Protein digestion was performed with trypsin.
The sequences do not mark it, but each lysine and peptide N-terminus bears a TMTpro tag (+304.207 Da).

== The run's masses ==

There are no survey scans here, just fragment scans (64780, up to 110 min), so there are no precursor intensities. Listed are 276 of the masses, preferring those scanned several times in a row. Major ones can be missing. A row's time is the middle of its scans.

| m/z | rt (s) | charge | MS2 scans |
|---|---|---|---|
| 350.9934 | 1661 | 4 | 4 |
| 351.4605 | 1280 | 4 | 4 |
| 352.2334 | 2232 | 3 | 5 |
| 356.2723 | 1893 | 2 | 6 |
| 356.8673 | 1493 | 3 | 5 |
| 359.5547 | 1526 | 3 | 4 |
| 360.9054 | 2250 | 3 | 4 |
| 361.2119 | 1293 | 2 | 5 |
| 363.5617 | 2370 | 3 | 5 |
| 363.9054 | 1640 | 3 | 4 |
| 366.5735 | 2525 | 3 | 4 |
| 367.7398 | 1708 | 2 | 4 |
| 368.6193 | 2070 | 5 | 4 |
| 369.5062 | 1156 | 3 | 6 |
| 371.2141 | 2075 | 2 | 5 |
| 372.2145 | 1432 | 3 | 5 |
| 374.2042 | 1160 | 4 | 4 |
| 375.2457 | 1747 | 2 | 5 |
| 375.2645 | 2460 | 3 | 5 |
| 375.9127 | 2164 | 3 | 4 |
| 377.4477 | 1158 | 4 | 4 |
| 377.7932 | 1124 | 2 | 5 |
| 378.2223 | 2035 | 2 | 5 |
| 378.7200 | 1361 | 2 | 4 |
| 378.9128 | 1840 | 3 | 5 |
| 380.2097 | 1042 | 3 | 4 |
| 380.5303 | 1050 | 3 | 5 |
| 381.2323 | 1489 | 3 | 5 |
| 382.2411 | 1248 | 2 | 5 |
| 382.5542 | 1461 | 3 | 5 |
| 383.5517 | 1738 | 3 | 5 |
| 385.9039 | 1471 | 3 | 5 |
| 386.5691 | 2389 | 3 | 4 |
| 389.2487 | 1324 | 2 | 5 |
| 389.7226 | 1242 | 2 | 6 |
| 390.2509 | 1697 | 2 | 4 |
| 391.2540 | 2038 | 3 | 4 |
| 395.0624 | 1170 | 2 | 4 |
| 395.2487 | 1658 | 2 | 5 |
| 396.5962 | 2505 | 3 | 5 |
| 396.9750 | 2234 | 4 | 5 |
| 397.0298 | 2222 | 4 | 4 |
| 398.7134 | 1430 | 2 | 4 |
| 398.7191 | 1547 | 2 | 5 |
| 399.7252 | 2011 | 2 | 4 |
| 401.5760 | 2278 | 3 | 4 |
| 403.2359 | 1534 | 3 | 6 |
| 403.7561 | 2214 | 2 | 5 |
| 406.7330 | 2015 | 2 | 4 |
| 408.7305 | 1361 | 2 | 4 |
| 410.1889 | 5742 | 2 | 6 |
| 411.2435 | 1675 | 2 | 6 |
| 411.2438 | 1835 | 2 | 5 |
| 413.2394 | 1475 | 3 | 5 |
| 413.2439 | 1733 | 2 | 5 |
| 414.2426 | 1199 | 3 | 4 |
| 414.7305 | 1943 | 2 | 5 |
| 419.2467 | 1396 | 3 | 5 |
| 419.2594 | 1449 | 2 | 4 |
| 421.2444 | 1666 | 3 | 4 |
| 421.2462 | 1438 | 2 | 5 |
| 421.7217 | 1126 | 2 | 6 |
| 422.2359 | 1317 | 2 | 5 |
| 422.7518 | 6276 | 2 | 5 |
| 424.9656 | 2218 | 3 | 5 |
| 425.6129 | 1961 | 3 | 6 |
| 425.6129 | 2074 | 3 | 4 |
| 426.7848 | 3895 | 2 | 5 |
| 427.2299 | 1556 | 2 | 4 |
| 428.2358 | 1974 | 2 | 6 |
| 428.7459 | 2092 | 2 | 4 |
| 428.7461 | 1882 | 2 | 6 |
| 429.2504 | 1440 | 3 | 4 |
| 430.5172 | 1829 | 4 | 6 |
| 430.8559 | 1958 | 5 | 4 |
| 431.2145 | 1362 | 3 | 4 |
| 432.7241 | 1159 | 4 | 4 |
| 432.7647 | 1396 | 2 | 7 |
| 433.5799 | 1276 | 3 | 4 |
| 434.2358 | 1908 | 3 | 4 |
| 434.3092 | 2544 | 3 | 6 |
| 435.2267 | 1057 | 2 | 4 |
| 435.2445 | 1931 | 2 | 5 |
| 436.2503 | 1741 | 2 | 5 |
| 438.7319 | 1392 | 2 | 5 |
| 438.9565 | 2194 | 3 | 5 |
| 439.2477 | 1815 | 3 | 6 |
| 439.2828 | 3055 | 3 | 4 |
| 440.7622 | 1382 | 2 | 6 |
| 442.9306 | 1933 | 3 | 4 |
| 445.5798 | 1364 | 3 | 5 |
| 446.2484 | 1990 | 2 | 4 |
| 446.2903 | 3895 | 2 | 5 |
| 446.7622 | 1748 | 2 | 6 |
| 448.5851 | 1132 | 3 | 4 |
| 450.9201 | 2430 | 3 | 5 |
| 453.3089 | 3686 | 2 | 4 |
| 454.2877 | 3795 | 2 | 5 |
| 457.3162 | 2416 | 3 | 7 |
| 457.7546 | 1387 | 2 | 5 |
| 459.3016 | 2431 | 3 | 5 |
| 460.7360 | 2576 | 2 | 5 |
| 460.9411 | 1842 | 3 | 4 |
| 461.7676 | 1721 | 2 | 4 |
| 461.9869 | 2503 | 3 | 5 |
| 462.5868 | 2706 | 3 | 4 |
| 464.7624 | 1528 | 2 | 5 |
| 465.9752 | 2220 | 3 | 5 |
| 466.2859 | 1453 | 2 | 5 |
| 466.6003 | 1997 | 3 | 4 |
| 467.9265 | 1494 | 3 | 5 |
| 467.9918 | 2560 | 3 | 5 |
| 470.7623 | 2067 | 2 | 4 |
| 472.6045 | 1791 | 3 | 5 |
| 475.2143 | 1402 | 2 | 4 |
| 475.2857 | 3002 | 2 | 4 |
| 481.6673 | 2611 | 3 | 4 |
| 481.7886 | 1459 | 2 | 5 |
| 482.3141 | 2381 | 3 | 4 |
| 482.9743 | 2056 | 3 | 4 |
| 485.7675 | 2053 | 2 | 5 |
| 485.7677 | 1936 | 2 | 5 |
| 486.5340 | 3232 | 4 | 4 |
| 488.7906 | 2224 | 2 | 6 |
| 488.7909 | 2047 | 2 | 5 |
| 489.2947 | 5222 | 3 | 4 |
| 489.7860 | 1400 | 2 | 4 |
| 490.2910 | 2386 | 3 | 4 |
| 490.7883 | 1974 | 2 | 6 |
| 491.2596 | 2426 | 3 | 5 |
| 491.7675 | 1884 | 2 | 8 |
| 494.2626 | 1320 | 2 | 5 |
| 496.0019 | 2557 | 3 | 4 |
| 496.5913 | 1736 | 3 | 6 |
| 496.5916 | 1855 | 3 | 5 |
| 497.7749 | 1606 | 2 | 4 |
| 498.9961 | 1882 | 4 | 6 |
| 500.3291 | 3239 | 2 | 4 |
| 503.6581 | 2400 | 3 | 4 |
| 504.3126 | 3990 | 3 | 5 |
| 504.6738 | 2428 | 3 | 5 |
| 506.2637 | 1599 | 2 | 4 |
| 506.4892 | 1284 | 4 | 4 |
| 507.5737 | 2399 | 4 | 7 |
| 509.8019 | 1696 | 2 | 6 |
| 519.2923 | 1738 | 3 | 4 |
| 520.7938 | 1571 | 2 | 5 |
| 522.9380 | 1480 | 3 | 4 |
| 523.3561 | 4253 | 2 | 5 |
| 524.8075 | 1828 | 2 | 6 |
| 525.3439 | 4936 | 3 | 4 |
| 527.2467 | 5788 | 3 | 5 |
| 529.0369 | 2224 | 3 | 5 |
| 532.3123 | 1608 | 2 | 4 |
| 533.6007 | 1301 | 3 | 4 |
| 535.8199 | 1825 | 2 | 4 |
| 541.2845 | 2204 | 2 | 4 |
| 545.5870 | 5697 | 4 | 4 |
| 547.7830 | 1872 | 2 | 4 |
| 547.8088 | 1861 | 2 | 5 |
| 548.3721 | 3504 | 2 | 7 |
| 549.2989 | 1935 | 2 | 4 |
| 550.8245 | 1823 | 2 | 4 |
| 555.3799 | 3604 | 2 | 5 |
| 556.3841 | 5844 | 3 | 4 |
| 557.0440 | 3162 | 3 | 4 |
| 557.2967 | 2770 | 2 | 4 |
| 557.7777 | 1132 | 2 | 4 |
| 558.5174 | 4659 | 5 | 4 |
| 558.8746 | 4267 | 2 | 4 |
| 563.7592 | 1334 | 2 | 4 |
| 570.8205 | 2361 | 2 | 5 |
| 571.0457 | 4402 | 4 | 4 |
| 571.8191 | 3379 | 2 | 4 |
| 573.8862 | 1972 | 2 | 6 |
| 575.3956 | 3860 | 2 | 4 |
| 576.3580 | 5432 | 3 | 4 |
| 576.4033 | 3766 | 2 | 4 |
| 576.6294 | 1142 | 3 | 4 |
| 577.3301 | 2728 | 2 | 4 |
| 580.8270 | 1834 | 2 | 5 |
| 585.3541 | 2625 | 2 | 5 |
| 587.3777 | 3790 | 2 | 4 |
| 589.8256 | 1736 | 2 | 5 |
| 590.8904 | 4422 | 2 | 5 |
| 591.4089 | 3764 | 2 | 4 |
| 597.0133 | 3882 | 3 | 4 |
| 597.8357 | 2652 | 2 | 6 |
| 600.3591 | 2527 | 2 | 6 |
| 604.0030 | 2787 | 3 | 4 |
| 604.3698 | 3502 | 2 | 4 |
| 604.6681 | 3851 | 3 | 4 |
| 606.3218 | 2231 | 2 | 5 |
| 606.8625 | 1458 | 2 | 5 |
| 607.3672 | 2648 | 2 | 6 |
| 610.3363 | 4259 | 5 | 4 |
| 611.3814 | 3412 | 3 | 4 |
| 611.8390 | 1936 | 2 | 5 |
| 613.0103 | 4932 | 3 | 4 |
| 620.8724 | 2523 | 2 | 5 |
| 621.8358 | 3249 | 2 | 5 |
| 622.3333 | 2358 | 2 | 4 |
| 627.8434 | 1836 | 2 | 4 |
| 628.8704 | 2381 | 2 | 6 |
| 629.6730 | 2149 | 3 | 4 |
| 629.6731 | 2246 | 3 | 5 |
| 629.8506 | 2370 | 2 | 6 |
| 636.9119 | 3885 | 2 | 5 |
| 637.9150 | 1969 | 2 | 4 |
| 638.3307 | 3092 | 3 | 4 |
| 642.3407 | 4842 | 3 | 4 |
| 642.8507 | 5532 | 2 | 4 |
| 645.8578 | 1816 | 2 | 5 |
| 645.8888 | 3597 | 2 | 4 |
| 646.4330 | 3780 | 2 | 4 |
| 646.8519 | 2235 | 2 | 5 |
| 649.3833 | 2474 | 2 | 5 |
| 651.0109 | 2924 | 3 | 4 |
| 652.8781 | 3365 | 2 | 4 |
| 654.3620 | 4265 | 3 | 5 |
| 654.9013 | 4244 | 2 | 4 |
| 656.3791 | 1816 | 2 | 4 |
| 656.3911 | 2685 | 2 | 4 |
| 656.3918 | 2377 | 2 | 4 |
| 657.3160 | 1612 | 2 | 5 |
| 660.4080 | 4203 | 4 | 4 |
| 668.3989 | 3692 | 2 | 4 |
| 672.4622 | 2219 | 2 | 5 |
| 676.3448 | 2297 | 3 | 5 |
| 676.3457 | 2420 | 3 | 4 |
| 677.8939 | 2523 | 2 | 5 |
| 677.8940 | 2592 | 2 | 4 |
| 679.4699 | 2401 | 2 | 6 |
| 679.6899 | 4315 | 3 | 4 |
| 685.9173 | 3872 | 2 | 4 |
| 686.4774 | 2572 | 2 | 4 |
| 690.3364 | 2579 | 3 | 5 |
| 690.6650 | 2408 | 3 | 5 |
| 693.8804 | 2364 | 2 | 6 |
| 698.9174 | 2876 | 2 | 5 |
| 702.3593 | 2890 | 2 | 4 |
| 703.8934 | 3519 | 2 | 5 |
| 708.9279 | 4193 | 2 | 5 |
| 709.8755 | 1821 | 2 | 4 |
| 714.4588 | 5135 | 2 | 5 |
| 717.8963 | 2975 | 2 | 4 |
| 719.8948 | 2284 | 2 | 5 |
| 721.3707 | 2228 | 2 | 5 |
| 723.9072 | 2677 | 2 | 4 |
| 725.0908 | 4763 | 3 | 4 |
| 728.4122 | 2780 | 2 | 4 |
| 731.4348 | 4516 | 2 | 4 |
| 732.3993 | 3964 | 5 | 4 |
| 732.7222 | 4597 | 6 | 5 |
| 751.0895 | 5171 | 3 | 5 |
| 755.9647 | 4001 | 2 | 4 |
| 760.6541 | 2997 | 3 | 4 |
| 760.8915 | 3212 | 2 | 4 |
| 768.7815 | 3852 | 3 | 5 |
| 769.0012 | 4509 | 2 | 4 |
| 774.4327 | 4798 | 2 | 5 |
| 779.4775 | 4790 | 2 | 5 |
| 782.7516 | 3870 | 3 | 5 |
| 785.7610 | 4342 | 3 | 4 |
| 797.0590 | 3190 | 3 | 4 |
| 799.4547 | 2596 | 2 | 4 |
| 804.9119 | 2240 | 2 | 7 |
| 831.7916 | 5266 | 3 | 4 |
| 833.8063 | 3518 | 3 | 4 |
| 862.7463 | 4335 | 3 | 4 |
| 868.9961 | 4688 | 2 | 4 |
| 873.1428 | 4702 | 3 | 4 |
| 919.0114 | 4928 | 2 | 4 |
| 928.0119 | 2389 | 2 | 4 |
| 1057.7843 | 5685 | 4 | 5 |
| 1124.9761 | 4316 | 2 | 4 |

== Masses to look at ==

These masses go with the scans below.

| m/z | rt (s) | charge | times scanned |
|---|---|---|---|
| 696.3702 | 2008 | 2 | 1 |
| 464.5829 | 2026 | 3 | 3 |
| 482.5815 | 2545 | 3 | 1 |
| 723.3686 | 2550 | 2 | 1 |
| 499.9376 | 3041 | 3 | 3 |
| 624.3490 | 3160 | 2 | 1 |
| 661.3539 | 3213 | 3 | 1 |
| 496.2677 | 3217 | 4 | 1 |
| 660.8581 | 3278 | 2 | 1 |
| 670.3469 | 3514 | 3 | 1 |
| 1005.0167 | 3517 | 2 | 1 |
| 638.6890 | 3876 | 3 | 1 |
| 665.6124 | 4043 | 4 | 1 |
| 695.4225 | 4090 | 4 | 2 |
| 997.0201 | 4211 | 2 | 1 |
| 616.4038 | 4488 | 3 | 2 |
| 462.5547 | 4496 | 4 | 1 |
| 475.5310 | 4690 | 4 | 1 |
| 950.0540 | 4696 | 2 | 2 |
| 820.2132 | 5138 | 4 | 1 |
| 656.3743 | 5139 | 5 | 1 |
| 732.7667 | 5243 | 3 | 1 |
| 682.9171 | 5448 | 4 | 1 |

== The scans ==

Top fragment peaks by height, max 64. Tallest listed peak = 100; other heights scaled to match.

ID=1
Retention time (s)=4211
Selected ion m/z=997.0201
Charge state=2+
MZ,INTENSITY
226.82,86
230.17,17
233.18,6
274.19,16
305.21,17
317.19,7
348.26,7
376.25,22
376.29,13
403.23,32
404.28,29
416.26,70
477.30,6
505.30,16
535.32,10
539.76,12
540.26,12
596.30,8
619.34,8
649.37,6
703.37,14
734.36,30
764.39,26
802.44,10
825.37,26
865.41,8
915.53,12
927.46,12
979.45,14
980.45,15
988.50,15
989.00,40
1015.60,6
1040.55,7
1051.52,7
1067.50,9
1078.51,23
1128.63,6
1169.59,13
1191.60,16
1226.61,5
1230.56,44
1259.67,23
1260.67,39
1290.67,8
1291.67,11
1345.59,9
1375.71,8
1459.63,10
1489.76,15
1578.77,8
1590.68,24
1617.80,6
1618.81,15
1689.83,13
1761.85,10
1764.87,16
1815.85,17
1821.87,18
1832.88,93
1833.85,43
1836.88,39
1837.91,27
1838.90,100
Suggested sequence: AENDMNVLVATDVAAR 0.99
Peak identities: 305.21 [whole tag], 317.19 [y3+], 348.26 [a1+], 376.25 [b1+], 416.26 [y4+], 477.30 [a2+], 505.30 [b2+], 619.34 [b3+], 703.37 [y7+], 734.36 [b4+], 802.44 [y8+], 865.41 [b5+], 915.53 [y9+], 979.45 [b6+], 980.45 [b6+ 13C], 988.50 [p-NH3++], 1078.51 [b7+], 1128.63 [y11+], 1191.60 [b8+], 1259.67 [y12+], 1290.67 [b9+], 1291.67 [b9+ 13C], 1617.80 [y15+]
Probably mixed in: VMNDYLEGSYDEVR/2 at m/z 997.48, with 274.19 [y2+], 403.23 [y3+], 535.32 [b2+], 649.37 [b3+], 764.39 [b4+], 825.37 [y7+], 927.46 [b5+], 1040.55 [b6+], 1067.50 [y9+], 1169.59 [b7+], 1226.61 [b8+], 1230.56 [y10+], 1345.59 [y11+], 1459.63 [y12+], 1590.68 [y13+]

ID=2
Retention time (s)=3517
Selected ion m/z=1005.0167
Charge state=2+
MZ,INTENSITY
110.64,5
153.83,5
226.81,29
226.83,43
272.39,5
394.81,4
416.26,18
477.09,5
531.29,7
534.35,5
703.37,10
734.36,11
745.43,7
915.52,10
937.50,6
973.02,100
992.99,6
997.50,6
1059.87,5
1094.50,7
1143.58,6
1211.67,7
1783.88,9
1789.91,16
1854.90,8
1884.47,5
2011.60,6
Relative to scan 1, this peptide measures about 15.99 Da heavier. The peaks in common include that scan's b4+, y4+, y7+ and y9+. Shifted by that mass: scan 1's b7+ to 1094.50.
Suggested sequence: AENDM(ox)NVLVATDVAAR 0.90
Peak identities: 416.26 [y4+], 531.29 [y5+], 703.37 [y7+], 734.36 [b4+], 915.52 [y9+], 973.02 [p-CH4SO++], 1094.50 [b7+], 1211.67 [y12-CH4SO+]

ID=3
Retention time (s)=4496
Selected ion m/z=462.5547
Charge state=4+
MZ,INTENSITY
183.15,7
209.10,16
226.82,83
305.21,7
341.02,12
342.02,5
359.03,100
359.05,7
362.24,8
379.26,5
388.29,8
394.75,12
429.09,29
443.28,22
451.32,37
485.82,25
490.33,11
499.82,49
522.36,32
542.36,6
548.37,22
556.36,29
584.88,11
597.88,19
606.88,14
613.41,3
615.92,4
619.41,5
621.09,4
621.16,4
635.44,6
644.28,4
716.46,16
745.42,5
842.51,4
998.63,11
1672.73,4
Suggested sequence: RVVEPLITLAK 0.99
Peak identities: 305.21 [whole tag], 394.75 [b4++], 443.28 [b5++], 451.32 [y1+], 499.82 [b6++], 522.36 [y2+], 556.36 [b7++], 597.88 [b8-H2O++], 606.88 [b8++], 635.44 [y3+], 998.63 [b6+]

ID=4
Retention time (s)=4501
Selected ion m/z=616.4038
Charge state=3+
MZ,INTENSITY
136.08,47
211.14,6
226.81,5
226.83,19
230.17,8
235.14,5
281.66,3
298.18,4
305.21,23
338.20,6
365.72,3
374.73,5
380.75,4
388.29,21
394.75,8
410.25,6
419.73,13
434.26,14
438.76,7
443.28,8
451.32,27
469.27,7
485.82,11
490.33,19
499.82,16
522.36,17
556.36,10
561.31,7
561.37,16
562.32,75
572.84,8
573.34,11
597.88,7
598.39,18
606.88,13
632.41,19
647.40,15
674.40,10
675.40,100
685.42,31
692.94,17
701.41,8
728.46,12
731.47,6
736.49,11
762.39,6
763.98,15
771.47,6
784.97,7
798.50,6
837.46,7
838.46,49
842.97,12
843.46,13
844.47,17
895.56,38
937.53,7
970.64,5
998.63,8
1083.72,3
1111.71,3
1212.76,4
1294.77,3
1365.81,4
Same neutral mass as scan 3, at another charge and at about the same time. The peaks in common include that scan's b4++, b5++, b6+, b6++, b7++, b8++, y1+ and y2+.
Suggested sequence: RVVEPLITLAK 0.90
Peak identities: 305.21 [whole tag], 394.75 [b4++], 443.28 [b5++], 451.32 [y1+], 499.82 [b6++], 522.36 [y2+], 556.36 [b7++], 597.88 [b8-H2O++], 606.88 [b8++], 736.49 [y4+], 771.47 [b4-NH3+], 970.64 [a6+], 998.63 [b6+], 1083.72 [a7+], 1111.71 [b7+], 1212.76 [b8+]
Probably mixed in: EQIYVAAGKPLSFK/4 at m/z 616.63, with 562.32 [b2+], 598.39 [y2+], 675.40 [b3+], 685.42 [y3+], 798.50 [y4+], 838.46 [b4+], 895.56 [y5+], 937.53 [b5+]

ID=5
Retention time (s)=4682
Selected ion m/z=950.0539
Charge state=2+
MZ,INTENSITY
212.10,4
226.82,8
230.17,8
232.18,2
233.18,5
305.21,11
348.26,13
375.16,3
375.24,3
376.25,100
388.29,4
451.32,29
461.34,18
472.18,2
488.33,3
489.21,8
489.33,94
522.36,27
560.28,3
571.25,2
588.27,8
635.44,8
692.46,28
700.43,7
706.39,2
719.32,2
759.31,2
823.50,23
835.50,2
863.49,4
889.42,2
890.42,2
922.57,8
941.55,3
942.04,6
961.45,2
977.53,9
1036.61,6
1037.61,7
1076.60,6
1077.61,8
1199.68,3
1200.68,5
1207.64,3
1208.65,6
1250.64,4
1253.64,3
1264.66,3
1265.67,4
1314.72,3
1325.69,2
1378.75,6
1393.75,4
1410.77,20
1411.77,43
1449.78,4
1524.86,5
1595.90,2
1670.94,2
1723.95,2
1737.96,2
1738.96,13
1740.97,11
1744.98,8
Suggested sequence: AIPNYNVMGLAK 0.99
Peak identities: 212.10 [PN internal], 305.21 [whole tag], 348.26 [a1+], 375.16 [PNY internal], 376.25 [b1+], 451.32 [y1+], 461.34 [a2+], 489.21 [PNYN internal], 489.33 [b2+], 522.36 [y2+], 588.27 [PNYNV internal], 635.44 [y3+], 692.46 [y4+], 700.43 [b4+], 719.32 [PNYNVM internal], 823.50 [y5+], 863.49 [b5+], 922.57 [y6+], 977.53 [b6+], 1036.61 [y7+], 1037.61 [y7+ 13C], 1076.60 [b7+], 1199.68 [y8+], 1207.64 [b8+], 1264.66 [b9+], 1265.67 [b9+ 13C], 1393.75 [y10-NH3+], 1410.77 [y10+]

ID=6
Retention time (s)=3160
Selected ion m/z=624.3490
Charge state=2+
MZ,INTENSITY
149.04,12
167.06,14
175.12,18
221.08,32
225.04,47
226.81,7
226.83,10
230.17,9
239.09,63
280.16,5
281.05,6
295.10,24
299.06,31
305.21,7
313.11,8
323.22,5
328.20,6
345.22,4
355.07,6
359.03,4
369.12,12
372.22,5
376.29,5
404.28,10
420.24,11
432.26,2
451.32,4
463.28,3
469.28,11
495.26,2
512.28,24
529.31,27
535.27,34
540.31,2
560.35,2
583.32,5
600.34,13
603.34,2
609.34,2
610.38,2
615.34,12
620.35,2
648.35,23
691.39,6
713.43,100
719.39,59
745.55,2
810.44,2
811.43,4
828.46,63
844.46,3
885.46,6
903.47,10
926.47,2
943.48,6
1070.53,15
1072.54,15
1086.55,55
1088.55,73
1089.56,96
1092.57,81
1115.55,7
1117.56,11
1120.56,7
Suggested sequence: DDLAPSLGR 0.99
Peak identities: 175.12 [y1+], 305.21 [whole tag], 328.20 [y3-NH3+], 345.22 [y3+], 420.24 [b1+], 432.26 [y4+], 512.28 [y5-NH3+], 529.31 [y5+], 535.27 [b2+], 583.32 [y6-NH3+], 600.34 [y6+], 615.34 [p-H2O++], 620.35 [a3+], 648.35 [b3+], 691.39 [a4+], 713.43 [y7+], 719.39 [b4+], 810.44 [y8-H2O+], 811.43 [y8-NH3+], 828.46 [y8+], 885.46 [b6-H2O+], 903.47 [b6+]

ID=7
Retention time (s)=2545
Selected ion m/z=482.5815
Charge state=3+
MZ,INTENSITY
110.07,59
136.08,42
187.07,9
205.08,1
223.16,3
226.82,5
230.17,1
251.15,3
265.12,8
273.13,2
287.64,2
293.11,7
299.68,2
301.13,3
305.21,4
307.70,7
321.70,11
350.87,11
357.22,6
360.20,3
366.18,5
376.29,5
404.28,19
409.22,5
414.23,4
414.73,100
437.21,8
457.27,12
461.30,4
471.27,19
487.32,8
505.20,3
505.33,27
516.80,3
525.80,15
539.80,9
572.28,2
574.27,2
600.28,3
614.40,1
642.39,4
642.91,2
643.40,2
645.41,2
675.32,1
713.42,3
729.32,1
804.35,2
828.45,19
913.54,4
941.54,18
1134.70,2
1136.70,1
Suggested sequence: VTHADLHYEG 0.99
Peak identities: 110.07 [H immonium], 136.08 [Y immonium], 187.07 [y2-H2O+], 205.08 [y2+], 223.16 [LH-CO internal], 251.15 [LH internal], 265.12 [YE-CO internal], 273.13 [HY-CO internal], 293.11 [YE internal], 301.13 [HY internal], 305.21 [whole tag], 321.70 [b3++], 357.22 [b4++], 366.18 [DLH internal], 376.29 [a1+], 404.28 [b1+], 414.73 [b5++], 437.21 [HADL internal], 471.27 [b6++], 487.32 [b2-H2O+], 505.20 [y4+], 505.33 [b2+], 539.80 [b7++], 600.28 [y5-H2O+], 614.40 [a3+], 642.39 [b3+], 713.42 [b4+], 804.35 [y7+], 828.45 [b5+], 913.54 [a6+], 941.54 [b6+]

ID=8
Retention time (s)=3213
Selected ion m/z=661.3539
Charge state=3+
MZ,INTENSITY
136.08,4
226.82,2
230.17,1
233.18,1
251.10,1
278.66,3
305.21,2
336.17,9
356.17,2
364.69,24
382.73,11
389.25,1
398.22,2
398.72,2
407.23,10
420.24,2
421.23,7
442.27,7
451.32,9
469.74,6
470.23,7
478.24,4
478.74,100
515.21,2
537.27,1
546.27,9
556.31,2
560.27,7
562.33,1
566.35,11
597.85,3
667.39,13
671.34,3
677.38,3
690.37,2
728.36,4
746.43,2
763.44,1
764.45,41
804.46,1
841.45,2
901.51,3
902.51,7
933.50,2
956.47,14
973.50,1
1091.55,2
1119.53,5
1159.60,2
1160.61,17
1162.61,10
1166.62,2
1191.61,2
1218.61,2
Suggested sequence: HNDGLDYVPTDK 0.99
Peak identities: 136.08 [Y immonium], 278.66 [b2++], 305.21 [whole tag], 336.17 [b3++], 356.17 [b4-NH3++], 364.69 [b4++], 382.73 [y4++], 421.23 [b5++], 442.27 [b1+], 451.32 [y1+], 469.74 [b6-H2O++], 470.23 [b6-NH3++], 478.74 [b6++], 556.31 [b2+], 560.27 [b7++], 566.35 [y2+], 667.39 [y3+], 671.34 [b3+], 728.36 [b4+], 746.43 [y4-H2O+], 764.45 [y4+], 841.45 [b5+], 956.47 [b6+], 1091.55 [a7+], 1119.53 [b7+], 1218.61 [b8+]

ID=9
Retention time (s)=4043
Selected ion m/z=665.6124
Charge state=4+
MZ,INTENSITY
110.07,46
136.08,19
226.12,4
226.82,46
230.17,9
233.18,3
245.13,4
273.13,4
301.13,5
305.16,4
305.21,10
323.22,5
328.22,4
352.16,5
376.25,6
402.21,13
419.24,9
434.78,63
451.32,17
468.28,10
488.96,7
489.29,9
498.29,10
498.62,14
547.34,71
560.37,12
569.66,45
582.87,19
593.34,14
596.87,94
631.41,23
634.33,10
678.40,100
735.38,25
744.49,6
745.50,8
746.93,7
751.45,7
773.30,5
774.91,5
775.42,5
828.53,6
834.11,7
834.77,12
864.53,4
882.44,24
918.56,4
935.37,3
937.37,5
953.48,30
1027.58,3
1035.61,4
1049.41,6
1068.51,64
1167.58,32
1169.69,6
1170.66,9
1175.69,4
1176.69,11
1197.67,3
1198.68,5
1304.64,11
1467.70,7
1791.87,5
Suggested sequence: MKPQVYHVDAFTSQPFR 0.99
Peak identities: 110.07 [H immonium], 136.08 [Y immonium], 226.12 [PQ internal], 245.13 [PF internal], 273.13 [YH-CO internal], 301.13 [YH internal], 305.16 [y2-NH3+], 305.21 [whole tag], 352.16 [HVD internal], 402.21 [y3-NH3+], 419.24 [y3+], 434.78 [b2++], 498.29 [b7+++], 498.62 [b7+++ 13C], 547.34 [b4++], 569.66 [b9+++], 593.34 [b10+++], 596.87 [b5++], 634.33 [y5+], 678.40 [b6++], 735.38 [y6+], 746.93 [b7++], 882.44 [y7+], 953.48 [y8+], 1068.51 [y9+], 1167.58 [y10+], 1304.64 [y11+], 1467.70 [y12+], 1791.87 [y15+]

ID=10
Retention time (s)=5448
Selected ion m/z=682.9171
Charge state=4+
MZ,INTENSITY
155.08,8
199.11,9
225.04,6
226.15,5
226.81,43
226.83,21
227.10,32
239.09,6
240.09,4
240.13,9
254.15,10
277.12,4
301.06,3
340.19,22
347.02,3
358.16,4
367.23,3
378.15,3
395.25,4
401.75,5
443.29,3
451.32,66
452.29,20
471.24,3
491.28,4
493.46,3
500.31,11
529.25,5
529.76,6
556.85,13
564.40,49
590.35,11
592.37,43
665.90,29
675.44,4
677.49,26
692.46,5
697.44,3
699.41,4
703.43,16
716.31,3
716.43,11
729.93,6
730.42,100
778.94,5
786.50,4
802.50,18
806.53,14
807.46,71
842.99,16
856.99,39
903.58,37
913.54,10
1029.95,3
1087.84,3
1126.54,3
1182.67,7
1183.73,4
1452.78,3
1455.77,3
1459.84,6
Suggested sequence: FDKLAFEPGVIPELLK 0.99
Peak identities: 155.08 [PG internal], 199.11 [EP-CO internal], 227.10 [EP internal], 254.15 [PGV internal], 277.12 [FE internal], 340.19 [IPE internal], 367.23 [PGVI internal], 443.29 [y5-H2O++], 451.32 [y1+], 500.31 [b3++], 556.85 [b4++], 564.40 [y2+], 592.37 [b5++], 665.90 [b6++], 677.49 [y3+], 730.42 [b7++], 778.94 [b8++], 806.53 [y4+], 807.46 [b9++], 856.99 [b10++], 903.58 [y5+], 913.54 [b11++], 1183.73 [b5+], 1459.84 [b7+]

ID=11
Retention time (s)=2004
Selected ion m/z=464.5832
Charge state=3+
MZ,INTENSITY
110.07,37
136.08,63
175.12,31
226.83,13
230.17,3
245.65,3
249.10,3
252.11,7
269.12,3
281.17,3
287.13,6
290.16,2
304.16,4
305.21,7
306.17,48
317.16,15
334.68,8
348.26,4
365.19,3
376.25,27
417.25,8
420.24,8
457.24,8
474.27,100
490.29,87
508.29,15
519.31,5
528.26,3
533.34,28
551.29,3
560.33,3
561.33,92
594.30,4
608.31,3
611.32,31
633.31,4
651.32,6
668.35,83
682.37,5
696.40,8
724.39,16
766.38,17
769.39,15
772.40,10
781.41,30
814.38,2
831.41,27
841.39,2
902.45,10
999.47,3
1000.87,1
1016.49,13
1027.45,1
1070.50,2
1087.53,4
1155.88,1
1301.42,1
Suggested sequence: ANAYGHGIER 0.99
Peak identities: 110.07 [H immonium], 136.08 [Y immonium], 175.12 [y1+], 252.11 [GHG internal], 287.13 [y2-NH3+], 304.16 [y2+], 305.21 [whole tag], 306.17 [y5++], 334.68 [y6++], 348.26 [a1+], 365.19 [GHGI internal], 376.25 [b1+], 417.25 [y3+], 457.24 [y4-NH3+], 474.27 [y4+], 490.29 [b2+], 533.34 [a3+], 561.33 [b3+], 594.30 [y5-NH3+], 611.32 [y5+], 651.32 [y6-NH3+], 668.35 [y6+], 696.40 [a4+], 724.39 [b4+], 781.41 [b5+], 814.38 [y7-NH3+], 831.41 [y7+], 902.45 [y8+], 999.47 [y9-NH3+], 1016.49 [y9+]

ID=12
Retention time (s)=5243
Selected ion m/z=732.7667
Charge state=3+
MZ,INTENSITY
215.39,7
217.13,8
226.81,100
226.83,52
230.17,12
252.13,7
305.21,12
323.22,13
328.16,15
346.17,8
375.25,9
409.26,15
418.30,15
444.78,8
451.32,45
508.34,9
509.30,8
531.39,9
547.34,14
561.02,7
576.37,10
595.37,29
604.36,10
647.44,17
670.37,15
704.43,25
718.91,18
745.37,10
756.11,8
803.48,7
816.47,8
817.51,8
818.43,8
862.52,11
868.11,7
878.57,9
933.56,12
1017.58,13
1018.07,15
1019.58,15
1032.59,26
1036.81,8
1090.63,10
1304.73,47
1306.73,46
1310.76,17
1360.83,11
Suggested sequence: ISAQLAEFVANTPVK 0.99
Peak identities: 305.21 [whole tag], 418.30 [b1+], 451.32 [y1+], 576.37 [b3+], 647.44 [y3+], 704.43 [b4+], 817.51 [b5+], 933.56 [y6+], 1017.58 [b7+]

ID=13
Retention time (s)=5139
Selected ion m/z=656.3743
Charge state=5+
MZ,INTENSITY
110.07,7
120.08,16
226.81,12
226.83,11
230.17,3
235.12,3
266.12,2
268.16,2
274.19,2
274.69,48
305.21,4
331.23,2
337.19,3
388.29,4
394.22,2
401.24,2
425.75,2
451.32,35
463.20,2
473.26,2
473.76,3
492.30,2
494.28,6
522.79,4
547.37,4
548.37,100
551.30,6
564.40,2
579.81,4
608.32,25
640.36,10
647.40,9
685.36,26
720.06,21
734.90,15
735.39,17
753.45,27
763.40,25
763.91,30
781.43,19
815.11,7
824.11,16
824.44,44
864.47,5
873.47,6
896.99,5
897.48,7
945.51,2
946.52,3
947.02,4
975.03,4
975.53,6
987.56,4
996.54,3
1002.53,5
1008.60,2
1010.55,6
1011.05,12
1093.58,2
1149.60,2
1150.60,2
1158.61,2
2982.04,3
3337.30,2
Suggested sequence: TFSIPHGGGGPGVGPIGVGAHLAEFLPK 0.99
Peak identities: 110.07 [H immonium], 120.08 [F immonium], 235.12 [PH internal], 266.12 [GAH internal], 268.16 [GPI internal], 274.69 [y2++], 305.21 [whole tag], 331.23 [y3++], 451.32 [y1+], 463.20 [PHGGGG internal], 494.28 [b6++], 522.79 [b7++], 548.37 [y2+], 551.30 [b8++], 579.81 [b9++], 608.32 [b10++], 640.36 [b3+], 685.36 [b12++], 734.90 [b13++], 753.45 [b4+], 763.40 [b14++], 763.91 [b14++ 13C], 824.11 [b24+++], 824.44 [b24+++ 13C], 896.99 [b17++], 897.48 [b17++ 13C], 946.52 [b18++], 947.02 [b18++ 13C], 975.03 [b19++], 975.53 [b19++ 13C], 987.56 [b6+], 1008.60 [y6+], 1010.55 [b20++], 1011.05 [b20++ 13C], 1158.61 [b9+]

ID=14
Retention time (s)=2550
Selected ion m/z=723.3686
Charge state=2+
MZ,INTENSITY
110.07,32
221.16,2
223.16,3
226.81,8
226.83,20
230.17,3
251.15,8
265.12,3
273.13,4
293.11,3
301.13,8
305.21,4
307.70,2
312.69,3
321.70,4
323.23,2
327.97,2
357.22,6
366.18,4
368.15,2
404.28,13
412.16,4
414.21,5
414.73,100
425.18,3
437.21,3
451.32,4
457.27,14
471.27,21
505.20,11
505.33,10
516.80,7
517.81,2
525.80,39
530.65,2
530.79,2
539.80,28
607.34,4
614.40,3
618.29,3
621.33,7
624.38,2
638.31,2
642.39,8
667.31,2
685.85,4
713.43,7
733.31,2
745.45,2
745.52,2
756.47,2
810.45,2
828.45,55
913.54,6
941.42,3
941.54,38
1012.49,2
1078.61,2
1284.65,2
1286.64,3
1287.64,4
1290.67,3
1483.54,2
The same neutral mass as scan 7, in a different charge state and at about the same time. Recurring here: scan 7's b3+, b4+, b5+, b5++, b6+, b6++, b7++ and y4+.
Suggested sequence: VTHADLHYEG 0.99
Peak identities: 110.07 [H immonium], 223.16 [LH-CO internal], 251.15 [LH internal], 265.12 [YE-CO internal], 273.13 [HY-CO internal], 293.11 [YE internal], 301.13 [HY internal], 305.21 [whole tag], 366.18 [DLH internal], 368.15 [y3+], 404.28 [b1+], 414.21 [LHY internal], 414.73 [b5++], 425.18 [THAD internal], 437.21 [HADL internal], 471.27 [b6++], 505.20 [y4+], 505.33 [b2+], 530.79 [b7-H2O++], 539.80 [b7++], 614.40 [a3+], 618.29 [y5+], 621.33 [b8++], 624.38 [b3-H2O+], 642.39 [b3+], 685.85 [b9++], 713.43 [b4+], 733.31 [y6+], 810.45 [b5-H2O+], 828.45 [b5+], 913.54 [a6+], 941.42 [y8+], 941.54 [b6+]

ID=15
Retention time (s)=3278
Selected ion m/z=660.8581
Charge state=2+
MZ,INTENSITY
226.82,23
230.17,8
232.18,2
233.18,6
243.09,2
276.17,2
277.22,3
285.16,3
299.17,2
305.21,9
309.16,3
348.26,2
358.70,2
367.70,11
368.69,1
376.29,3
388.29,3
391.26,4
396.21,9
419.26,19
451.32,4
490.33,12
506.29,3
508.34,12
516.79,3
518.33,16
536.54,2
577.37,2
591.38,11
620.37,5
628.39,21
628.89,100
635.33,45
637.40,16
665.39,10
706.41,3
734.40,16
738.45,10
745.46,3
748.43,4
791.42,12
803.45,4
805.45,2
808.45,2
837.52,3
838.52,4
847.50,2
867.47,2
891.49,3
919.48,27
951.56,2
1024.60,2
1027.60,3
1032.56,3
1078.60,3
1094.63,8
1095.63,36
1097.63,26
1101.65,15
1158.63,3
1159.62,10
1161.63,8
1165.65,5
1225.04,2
Suggested sequence: GGSEVGQLVGN 0.99
Peak identities: 285.16 [VGQ internal], 299.17 [GQL internal], 305.21 [whole tag], 391.26 [a2+], 419.26 [b2+], 506.29 [b3+], 635.33 [b4+], 706.41 [a5+], 734.40 [b5+], 791.42 [b6+], 891.49 [a7+], 919.48 [b7+], 1032.56 [b8+]

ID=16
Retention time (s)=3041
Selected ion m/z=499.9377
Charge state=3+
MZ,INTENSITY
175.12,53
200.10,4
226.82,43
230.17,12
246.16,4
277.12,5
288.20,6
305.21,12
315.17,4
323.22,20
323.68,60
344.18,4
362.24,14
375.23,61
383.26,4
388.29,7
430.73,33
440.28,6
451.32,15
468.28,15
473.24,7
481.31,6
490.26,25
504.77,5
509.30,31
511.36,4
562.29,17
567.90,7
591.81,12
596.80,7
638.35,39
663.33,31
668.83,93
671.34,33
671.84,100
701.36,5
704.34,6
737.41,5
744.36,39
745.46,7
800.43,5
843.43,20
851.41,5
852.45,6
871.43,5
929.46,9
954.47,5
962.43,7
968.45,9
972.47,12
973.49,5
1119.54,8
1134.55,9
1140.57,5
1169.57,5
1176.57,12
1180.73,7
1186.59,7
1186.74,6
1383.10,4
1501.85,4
Suggested sequence: GFEVDRDSLR 0.99
Peak identities: 175.12 [y1+], 277.12 [FE internal], 288.20 [y2+], 305.21 [whole tag], 315.17 [y5-NH3++], 323.68 [y5++], 362.24 [b1+], 375.23 [y3+], 430.73 [y7++], 473.24 [y4-NH3+], 481.31 [a2+], 490.26 [y4+], 504.77 [b6++], 509.30 [b2+], 562.29 [b7++], 596.80 [b8-H2O++], 638.35 [b3+], 737.41 [b4+], 744.36 [y6-NH3+], 843.43 [y7-NH3+], 852.45 [b5+], 972.47 [y8-NH3+], 1119.54 [y9-NH3+]

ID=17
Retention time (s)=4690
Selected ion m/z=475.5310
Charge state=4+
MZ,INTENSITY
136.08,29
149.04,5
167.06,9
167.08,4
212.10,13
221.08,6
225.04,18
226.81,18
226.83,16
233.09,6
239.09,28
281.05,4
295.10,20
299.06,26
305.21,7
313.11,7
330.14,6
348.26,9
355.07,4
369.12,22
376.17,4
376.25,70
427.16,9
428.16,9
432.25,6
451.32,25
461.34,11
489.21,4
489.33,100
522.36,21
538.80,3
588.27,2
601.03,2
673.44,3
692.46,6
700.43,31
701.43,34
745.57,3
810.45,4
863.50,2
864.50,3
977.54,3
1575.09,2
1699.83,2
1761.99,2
Same neutral mass as scan 5, in a different charge state and at about the same time. Recurring here: that scan's b1+, b2+, b4+, b6+, y1+, y2+ and y4+.
Suggested sequence: AIPNYNVMGLAK 0.99
Peak identities: 136.08 [Y immonium], 212.10 [PN internal], 305.21 [whole tag], 348.26 [a1+], 376.25 [b1+], 451.32 [y1+], 461.34 [a2+], 489.21 [PNYN internal], 489.33 [b2+], 522.36 [y2+], 588.27 [PNYNV internal], 692.46 [y4+], 700.43 [b4+], 977.54 [b6+]

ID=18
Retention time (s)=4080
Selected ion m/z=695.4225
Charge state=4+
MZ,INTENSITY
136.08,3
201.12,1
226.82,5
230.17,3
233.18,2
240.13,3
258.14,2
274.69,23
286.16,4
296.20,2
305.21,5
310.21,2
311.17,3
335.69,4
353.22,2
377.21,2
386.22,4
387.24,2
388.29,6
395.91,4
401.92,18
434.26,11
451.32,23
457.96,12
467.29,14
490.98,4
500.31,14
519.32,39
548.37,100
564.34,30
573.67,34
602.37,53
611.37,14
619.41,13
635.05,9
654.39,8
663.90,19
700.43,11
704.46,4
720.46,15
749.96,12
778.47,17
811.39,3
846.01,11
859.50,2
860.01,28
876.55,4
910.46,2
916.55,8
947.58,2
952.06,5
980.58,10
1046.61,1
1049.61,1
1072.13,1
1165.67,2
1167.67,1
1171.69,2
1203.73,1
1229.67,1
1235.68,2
Suggested sequence: EHVTKPVVGYIAGVTAPK 0.99
Peak identities: 136.08 [Y immonium], 201.12 [VT internal], 240.13 [GVT-H2O internal], 258.14 [GVT internal], 274.69 [y2++], 286.16 [b2++], 296.20 [PVV internal], 305.21 [whole tag], 310.21 [y3++], 335.69 [b3++], 353.22 [PVVG internal], 377.21 [b4-H2O++], 386.22 [b4++], 401.92 [b5+++], 451.32 [y1+], 467.29 [b7+++], 500.31 [b8+++], 519.32 [b9+++], 548.37 [y2+], 573.67 [b10+++], 602.37 [b5++], 611.37 [b11+++], 619.41 [y3+], 635.05 [b12+++], 700.43 [b7++], 720.46 [y4+], 749.96 [b8++], 778.47 [b9++], 860.01 [b10++], 876.55 [y6+], 916.55 [b11++], 947.58 [y7+], 952.06 [b12++], 980.58 [b13++], 1072.13 [b15-NH3++], 1203.73 [b5+]

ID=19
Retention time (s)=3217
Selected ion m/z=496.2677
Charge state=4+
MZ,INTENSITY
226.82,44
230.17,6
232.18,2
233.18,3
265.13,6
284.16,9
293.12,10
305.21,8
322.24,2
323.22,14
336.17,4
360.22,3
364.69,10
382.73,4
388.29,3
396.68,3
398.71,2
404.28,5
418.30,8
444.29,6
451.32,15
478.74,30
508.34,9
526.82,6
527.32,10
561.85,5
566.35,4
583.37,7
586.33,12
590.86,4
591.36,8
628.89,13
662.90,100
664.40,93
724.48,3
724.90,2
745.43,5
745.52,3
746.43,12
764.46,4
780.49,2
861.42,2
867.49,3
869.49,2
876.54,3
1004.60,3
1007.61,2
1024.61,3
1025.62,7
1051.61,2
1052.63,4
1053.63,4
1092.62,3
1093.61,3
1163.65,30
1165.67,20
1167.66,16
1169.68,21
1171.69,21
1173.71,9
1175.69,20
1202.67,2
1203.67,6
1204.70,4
The same neutral mass as scan 8, in a different charge state and at about the same time. Recurring here: scan 8's b3++, b4++, b6++, y1+, y2+, y4+ and y4++.
Suggested sequence: HNDGLDYVPTDK 0.90
Peak identities: 305.21 [whole tag], 336.17 [b3++], 364.69 [b4++], 382.73 [y4++], 451.32 [y1+], 478.74 [b6++], 566.35 [y2+], 746.43 [y4-H2O+], 764.46 [y4+]

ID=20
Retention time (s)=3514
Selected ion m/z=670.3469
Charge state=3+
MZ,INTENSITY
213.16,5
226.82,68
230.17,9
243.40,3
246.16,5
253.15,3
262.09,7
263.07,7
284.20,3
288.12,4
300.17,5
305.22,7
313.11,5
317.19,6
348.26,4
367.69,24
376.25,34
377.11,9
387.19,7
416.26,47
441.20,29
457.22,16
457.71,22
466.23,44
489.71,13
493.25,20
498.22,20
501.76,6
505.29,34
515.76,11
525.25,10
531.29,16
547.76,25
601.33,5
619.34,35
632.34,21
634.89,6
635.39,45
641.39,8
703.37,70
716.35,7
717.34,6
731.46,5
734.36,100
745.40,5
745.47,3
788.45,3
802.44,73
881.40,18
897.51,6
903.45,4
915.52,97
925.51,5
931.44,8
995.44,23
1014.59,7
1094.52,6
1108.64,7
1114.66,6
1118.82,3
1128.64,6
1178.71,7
Same neutral mass as scan 2, at another charge and at about the same time. Recurring here: scan 2's b4+, b7+, y4+, y5+, y7+ and y9+.
Suggested sequence: AENDM(ox)NVLVATDVAAR 0.99
Peak identities: 213.16 [VL internal], 246.16 [y2+], 262.09 [M(ox)N internal], 263.07 [DM(ox) internal], 284.20 [LVA internal], 288.12 [ATD internal], 300.17 [y3-NH3+], 305.22 [whole tag], 317.19 [y3+], 348.26 [a1+], 376.25 [b1+], 377.11 [NDM(ox) internal], 387.19 [VATD internal], 416.26 [y4+], 505.29 [b2+], 531.29 [y5+], 601.33 [b3-H2O+], 619.34 [b3+], 632.34 [y6+], 703.37 [y7+], 716.35 [b4-H2O+], 717.34 [b4-NH3+], 734.36 [b4+], 802.44 [y8+], 881.40 [b5+], 897.51 [y9-H2O+], 915.52 [y9+], 931.44 [b6-CH4SO+], 995.44 [b6+], 1014.59 [y10+], 1094.52 [b7+], 1128.64 [y11+]

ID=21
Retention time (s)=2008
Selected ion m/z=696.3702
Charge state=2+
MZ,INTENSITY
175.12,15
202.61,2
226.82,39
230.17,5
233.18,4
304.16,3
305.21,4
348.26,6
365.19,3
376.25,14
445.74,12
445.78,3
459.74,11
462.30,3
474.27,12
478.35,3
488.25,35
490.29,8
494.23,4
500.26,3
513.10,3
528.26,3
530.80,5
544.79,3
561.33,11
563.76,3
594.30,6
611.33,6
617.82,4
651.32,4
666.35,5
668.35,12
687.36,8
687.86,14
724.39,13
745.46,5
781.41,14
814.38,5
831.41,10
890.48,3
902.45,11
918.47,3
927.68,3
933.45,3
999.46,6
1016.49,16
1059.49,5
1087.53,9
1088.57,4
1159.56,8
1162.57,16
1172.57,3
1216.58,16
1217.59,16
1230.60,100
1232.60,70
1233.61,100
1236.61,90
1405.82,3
The same neutral mass as scan 11, at another charge and at about the same time. Recurring here: scan 11's y1+, y2+, y4+, y5+, y6+, y7+, y8+ and y9+.
Suggested sequence: ANAYGHGIER 0.99
Peak identities: 175.12 [y1+], 304.16 [y2+], 305.21 [whole tag], 348.26 [a1+], 365.19 [GHGI internal], 376.25 [b1+], 459.74 [b6++], 462.30 [a2+], 474.27 [y4+], 488.25 [b7++], 490.29 [b2+], 544.79 [b8++], 561.33 [b3+], 594.30 [y5-NH3+], 611.33 [y5+], 651.32 [y6-NH3+], 668.35 [y6+], 687.36 [p-H2O++], 687.86 [p-NH3++], 724.39 [b4+], 781.41 [b5+], 814.38 [y7-NH3+], 831.41 [y7+], 890.48 [a6+], 902.45 [y8+], 918.47 [b6+], 999.46 [y9-NH3+], 1016.49 [y9+], 1088.57 [b8+]

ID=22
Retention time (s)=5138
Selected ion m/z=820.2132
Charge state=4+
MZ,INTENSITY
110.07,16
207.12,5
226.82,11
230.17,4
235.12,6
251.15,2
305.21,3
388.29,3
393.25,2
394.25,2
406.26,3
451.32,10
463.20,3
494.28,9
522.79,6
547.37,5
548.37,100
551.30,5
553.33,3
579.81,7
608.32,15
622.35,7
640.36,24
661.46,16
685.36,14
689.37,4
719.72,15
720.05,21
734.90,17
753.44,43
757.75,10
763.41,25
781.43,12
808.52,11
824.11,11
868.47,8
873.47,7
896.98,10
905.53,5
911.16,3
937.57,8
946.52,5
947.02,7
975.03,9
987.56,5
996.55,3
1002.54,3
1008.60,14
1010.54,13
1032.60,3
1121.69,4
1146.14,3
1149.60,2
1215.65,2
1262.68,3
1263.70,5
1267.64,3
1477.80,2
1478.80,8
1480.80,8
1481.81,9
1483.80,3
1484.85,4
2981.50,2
Same neutral mass as scan 13, in a different charge state and at about the same time. Recurring here: that scan's b17++, b18++, b19++, b20++, b24+++, y1+, y2+ and y6+.
Suggested sequence: TFSIPHGGGGPGVGPIGVGAHLAEFLPK 0.99
Peak identities: 110.07 [H immonium], 207.12 [PH-CO internal], 235.12 [PH internal], 251.15 [HL internal], 305.21 [whole tag], 406.26 [b1+], 451.32 [y1+], 463.20 [PHGGGG internal], 494.28 [b6++], 522.79 [b7++], 548.37 [y2+], 551.30 [b8++], 553.33 [b2+], 579.81 [b9++], 608.32 [b10++], 622.35 [b3-H2O+], 640.36 [b3+], 661.46 [y3+], 685.36 [b12++], 719.72 [b21+++], 720.05 [b21+++ 13C], 734.90 [b13++], 753.44 [b4+], 763.41 [b14++], 808.52 [y4+], 824.11 [b24+++], 868.47 [b16++], 896.98 [b17++], 905.53 [y15++], 937.57 [y5+], 946.52 [b18++], 947.02 [b18++ 13C], 975.03 [b19++], 987.56 [b6+], 1008.60 [y6+], 1010.54 [b20++], 1121.69 [y7+], 1146.14 [y22++], 1215.65 [b10+]

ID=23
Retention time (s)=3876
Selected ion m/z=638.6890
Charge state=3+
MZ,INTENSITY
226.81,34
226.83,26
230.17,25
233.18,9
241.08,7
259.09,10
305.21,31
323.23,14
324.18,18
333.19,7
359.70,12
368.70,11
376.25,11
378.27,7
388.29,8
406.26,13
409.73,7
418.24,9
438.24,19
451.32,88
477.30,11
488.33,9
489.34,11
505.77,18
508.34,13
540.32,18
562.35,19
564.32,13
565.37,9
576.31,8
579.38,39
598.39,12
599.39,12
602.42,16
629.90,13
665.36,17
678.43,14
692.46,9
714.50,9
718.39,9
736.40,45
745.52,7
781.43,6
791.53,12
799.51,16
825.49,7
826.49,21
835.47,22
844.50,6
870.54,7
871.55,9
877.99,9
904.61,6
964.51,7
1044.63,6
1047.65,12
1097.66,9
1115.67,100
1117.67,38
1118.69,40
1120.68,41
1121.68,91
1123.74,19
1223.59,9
Suggested sequence: MQTAVEEEIQK 0.99
Peak identities: 305.21 [whole tag], 451.32 [y1+], 562.35 [y2-NH3+], 579.38 [y2+], 665.36 [b3+], 692.46 [y3+], 718.39 [b4-H2O+], 736.40 [b4+], 835.47 [b5+], 964.51 [b6+]

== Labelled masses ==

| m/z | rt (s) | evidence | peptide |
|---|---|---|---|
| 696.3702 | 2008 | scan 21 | ANAYGHGIER |
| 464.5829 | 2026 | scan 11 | ANAYGHGIER |
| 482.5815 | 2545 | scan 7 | VTHADLHYEG |
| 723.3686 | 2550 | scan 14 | VTHADLHYEG |
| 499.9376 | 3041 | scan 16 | GFEVDRDSLR |
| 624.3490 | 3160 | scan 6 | DDLAPSLGR |
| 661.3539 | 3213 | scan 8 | HNDGLDYVPTDK |
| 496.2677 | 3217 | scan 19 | HNDGLDYVPTDK |
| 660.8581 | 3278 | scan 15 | GGSEVGQLVGN |
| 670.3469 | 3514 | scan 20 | AENDM(ox)NVLVATDVAAR |
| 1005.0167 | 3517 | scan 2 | AENDM(ox)NVLVATDVAAR |
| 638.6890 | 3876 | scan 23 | MQTAVEEEIQK |
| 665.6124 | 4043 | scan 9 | MKPQVYHVDAFTSQPFR |
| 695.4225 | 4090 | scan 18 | EHVTKPVVGYIAGVTAPK |
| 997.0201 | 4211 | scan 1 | AENDMNVLVATDVAAR |
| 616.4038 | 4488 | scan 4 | RVVEPLITLAK |
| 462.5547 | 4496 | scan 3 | RVVEPLITLAK |
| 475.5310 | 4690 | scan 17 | AIPNYNVMGLAK |
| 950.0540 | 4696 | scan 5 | AIPNYNVMGLAK |
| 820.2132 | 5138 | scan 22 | TFSIPHGGGGPGVGPIGVGAHLAEFLPK |
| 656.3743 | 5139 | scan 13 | TFSIPHGGGGPGVGPIGVGAHLAEFLPK |
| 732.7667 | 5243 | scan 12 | ISAQLAEFVANTPVK |
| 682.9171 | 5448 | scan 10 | FDKLAFEPGVIPELLK |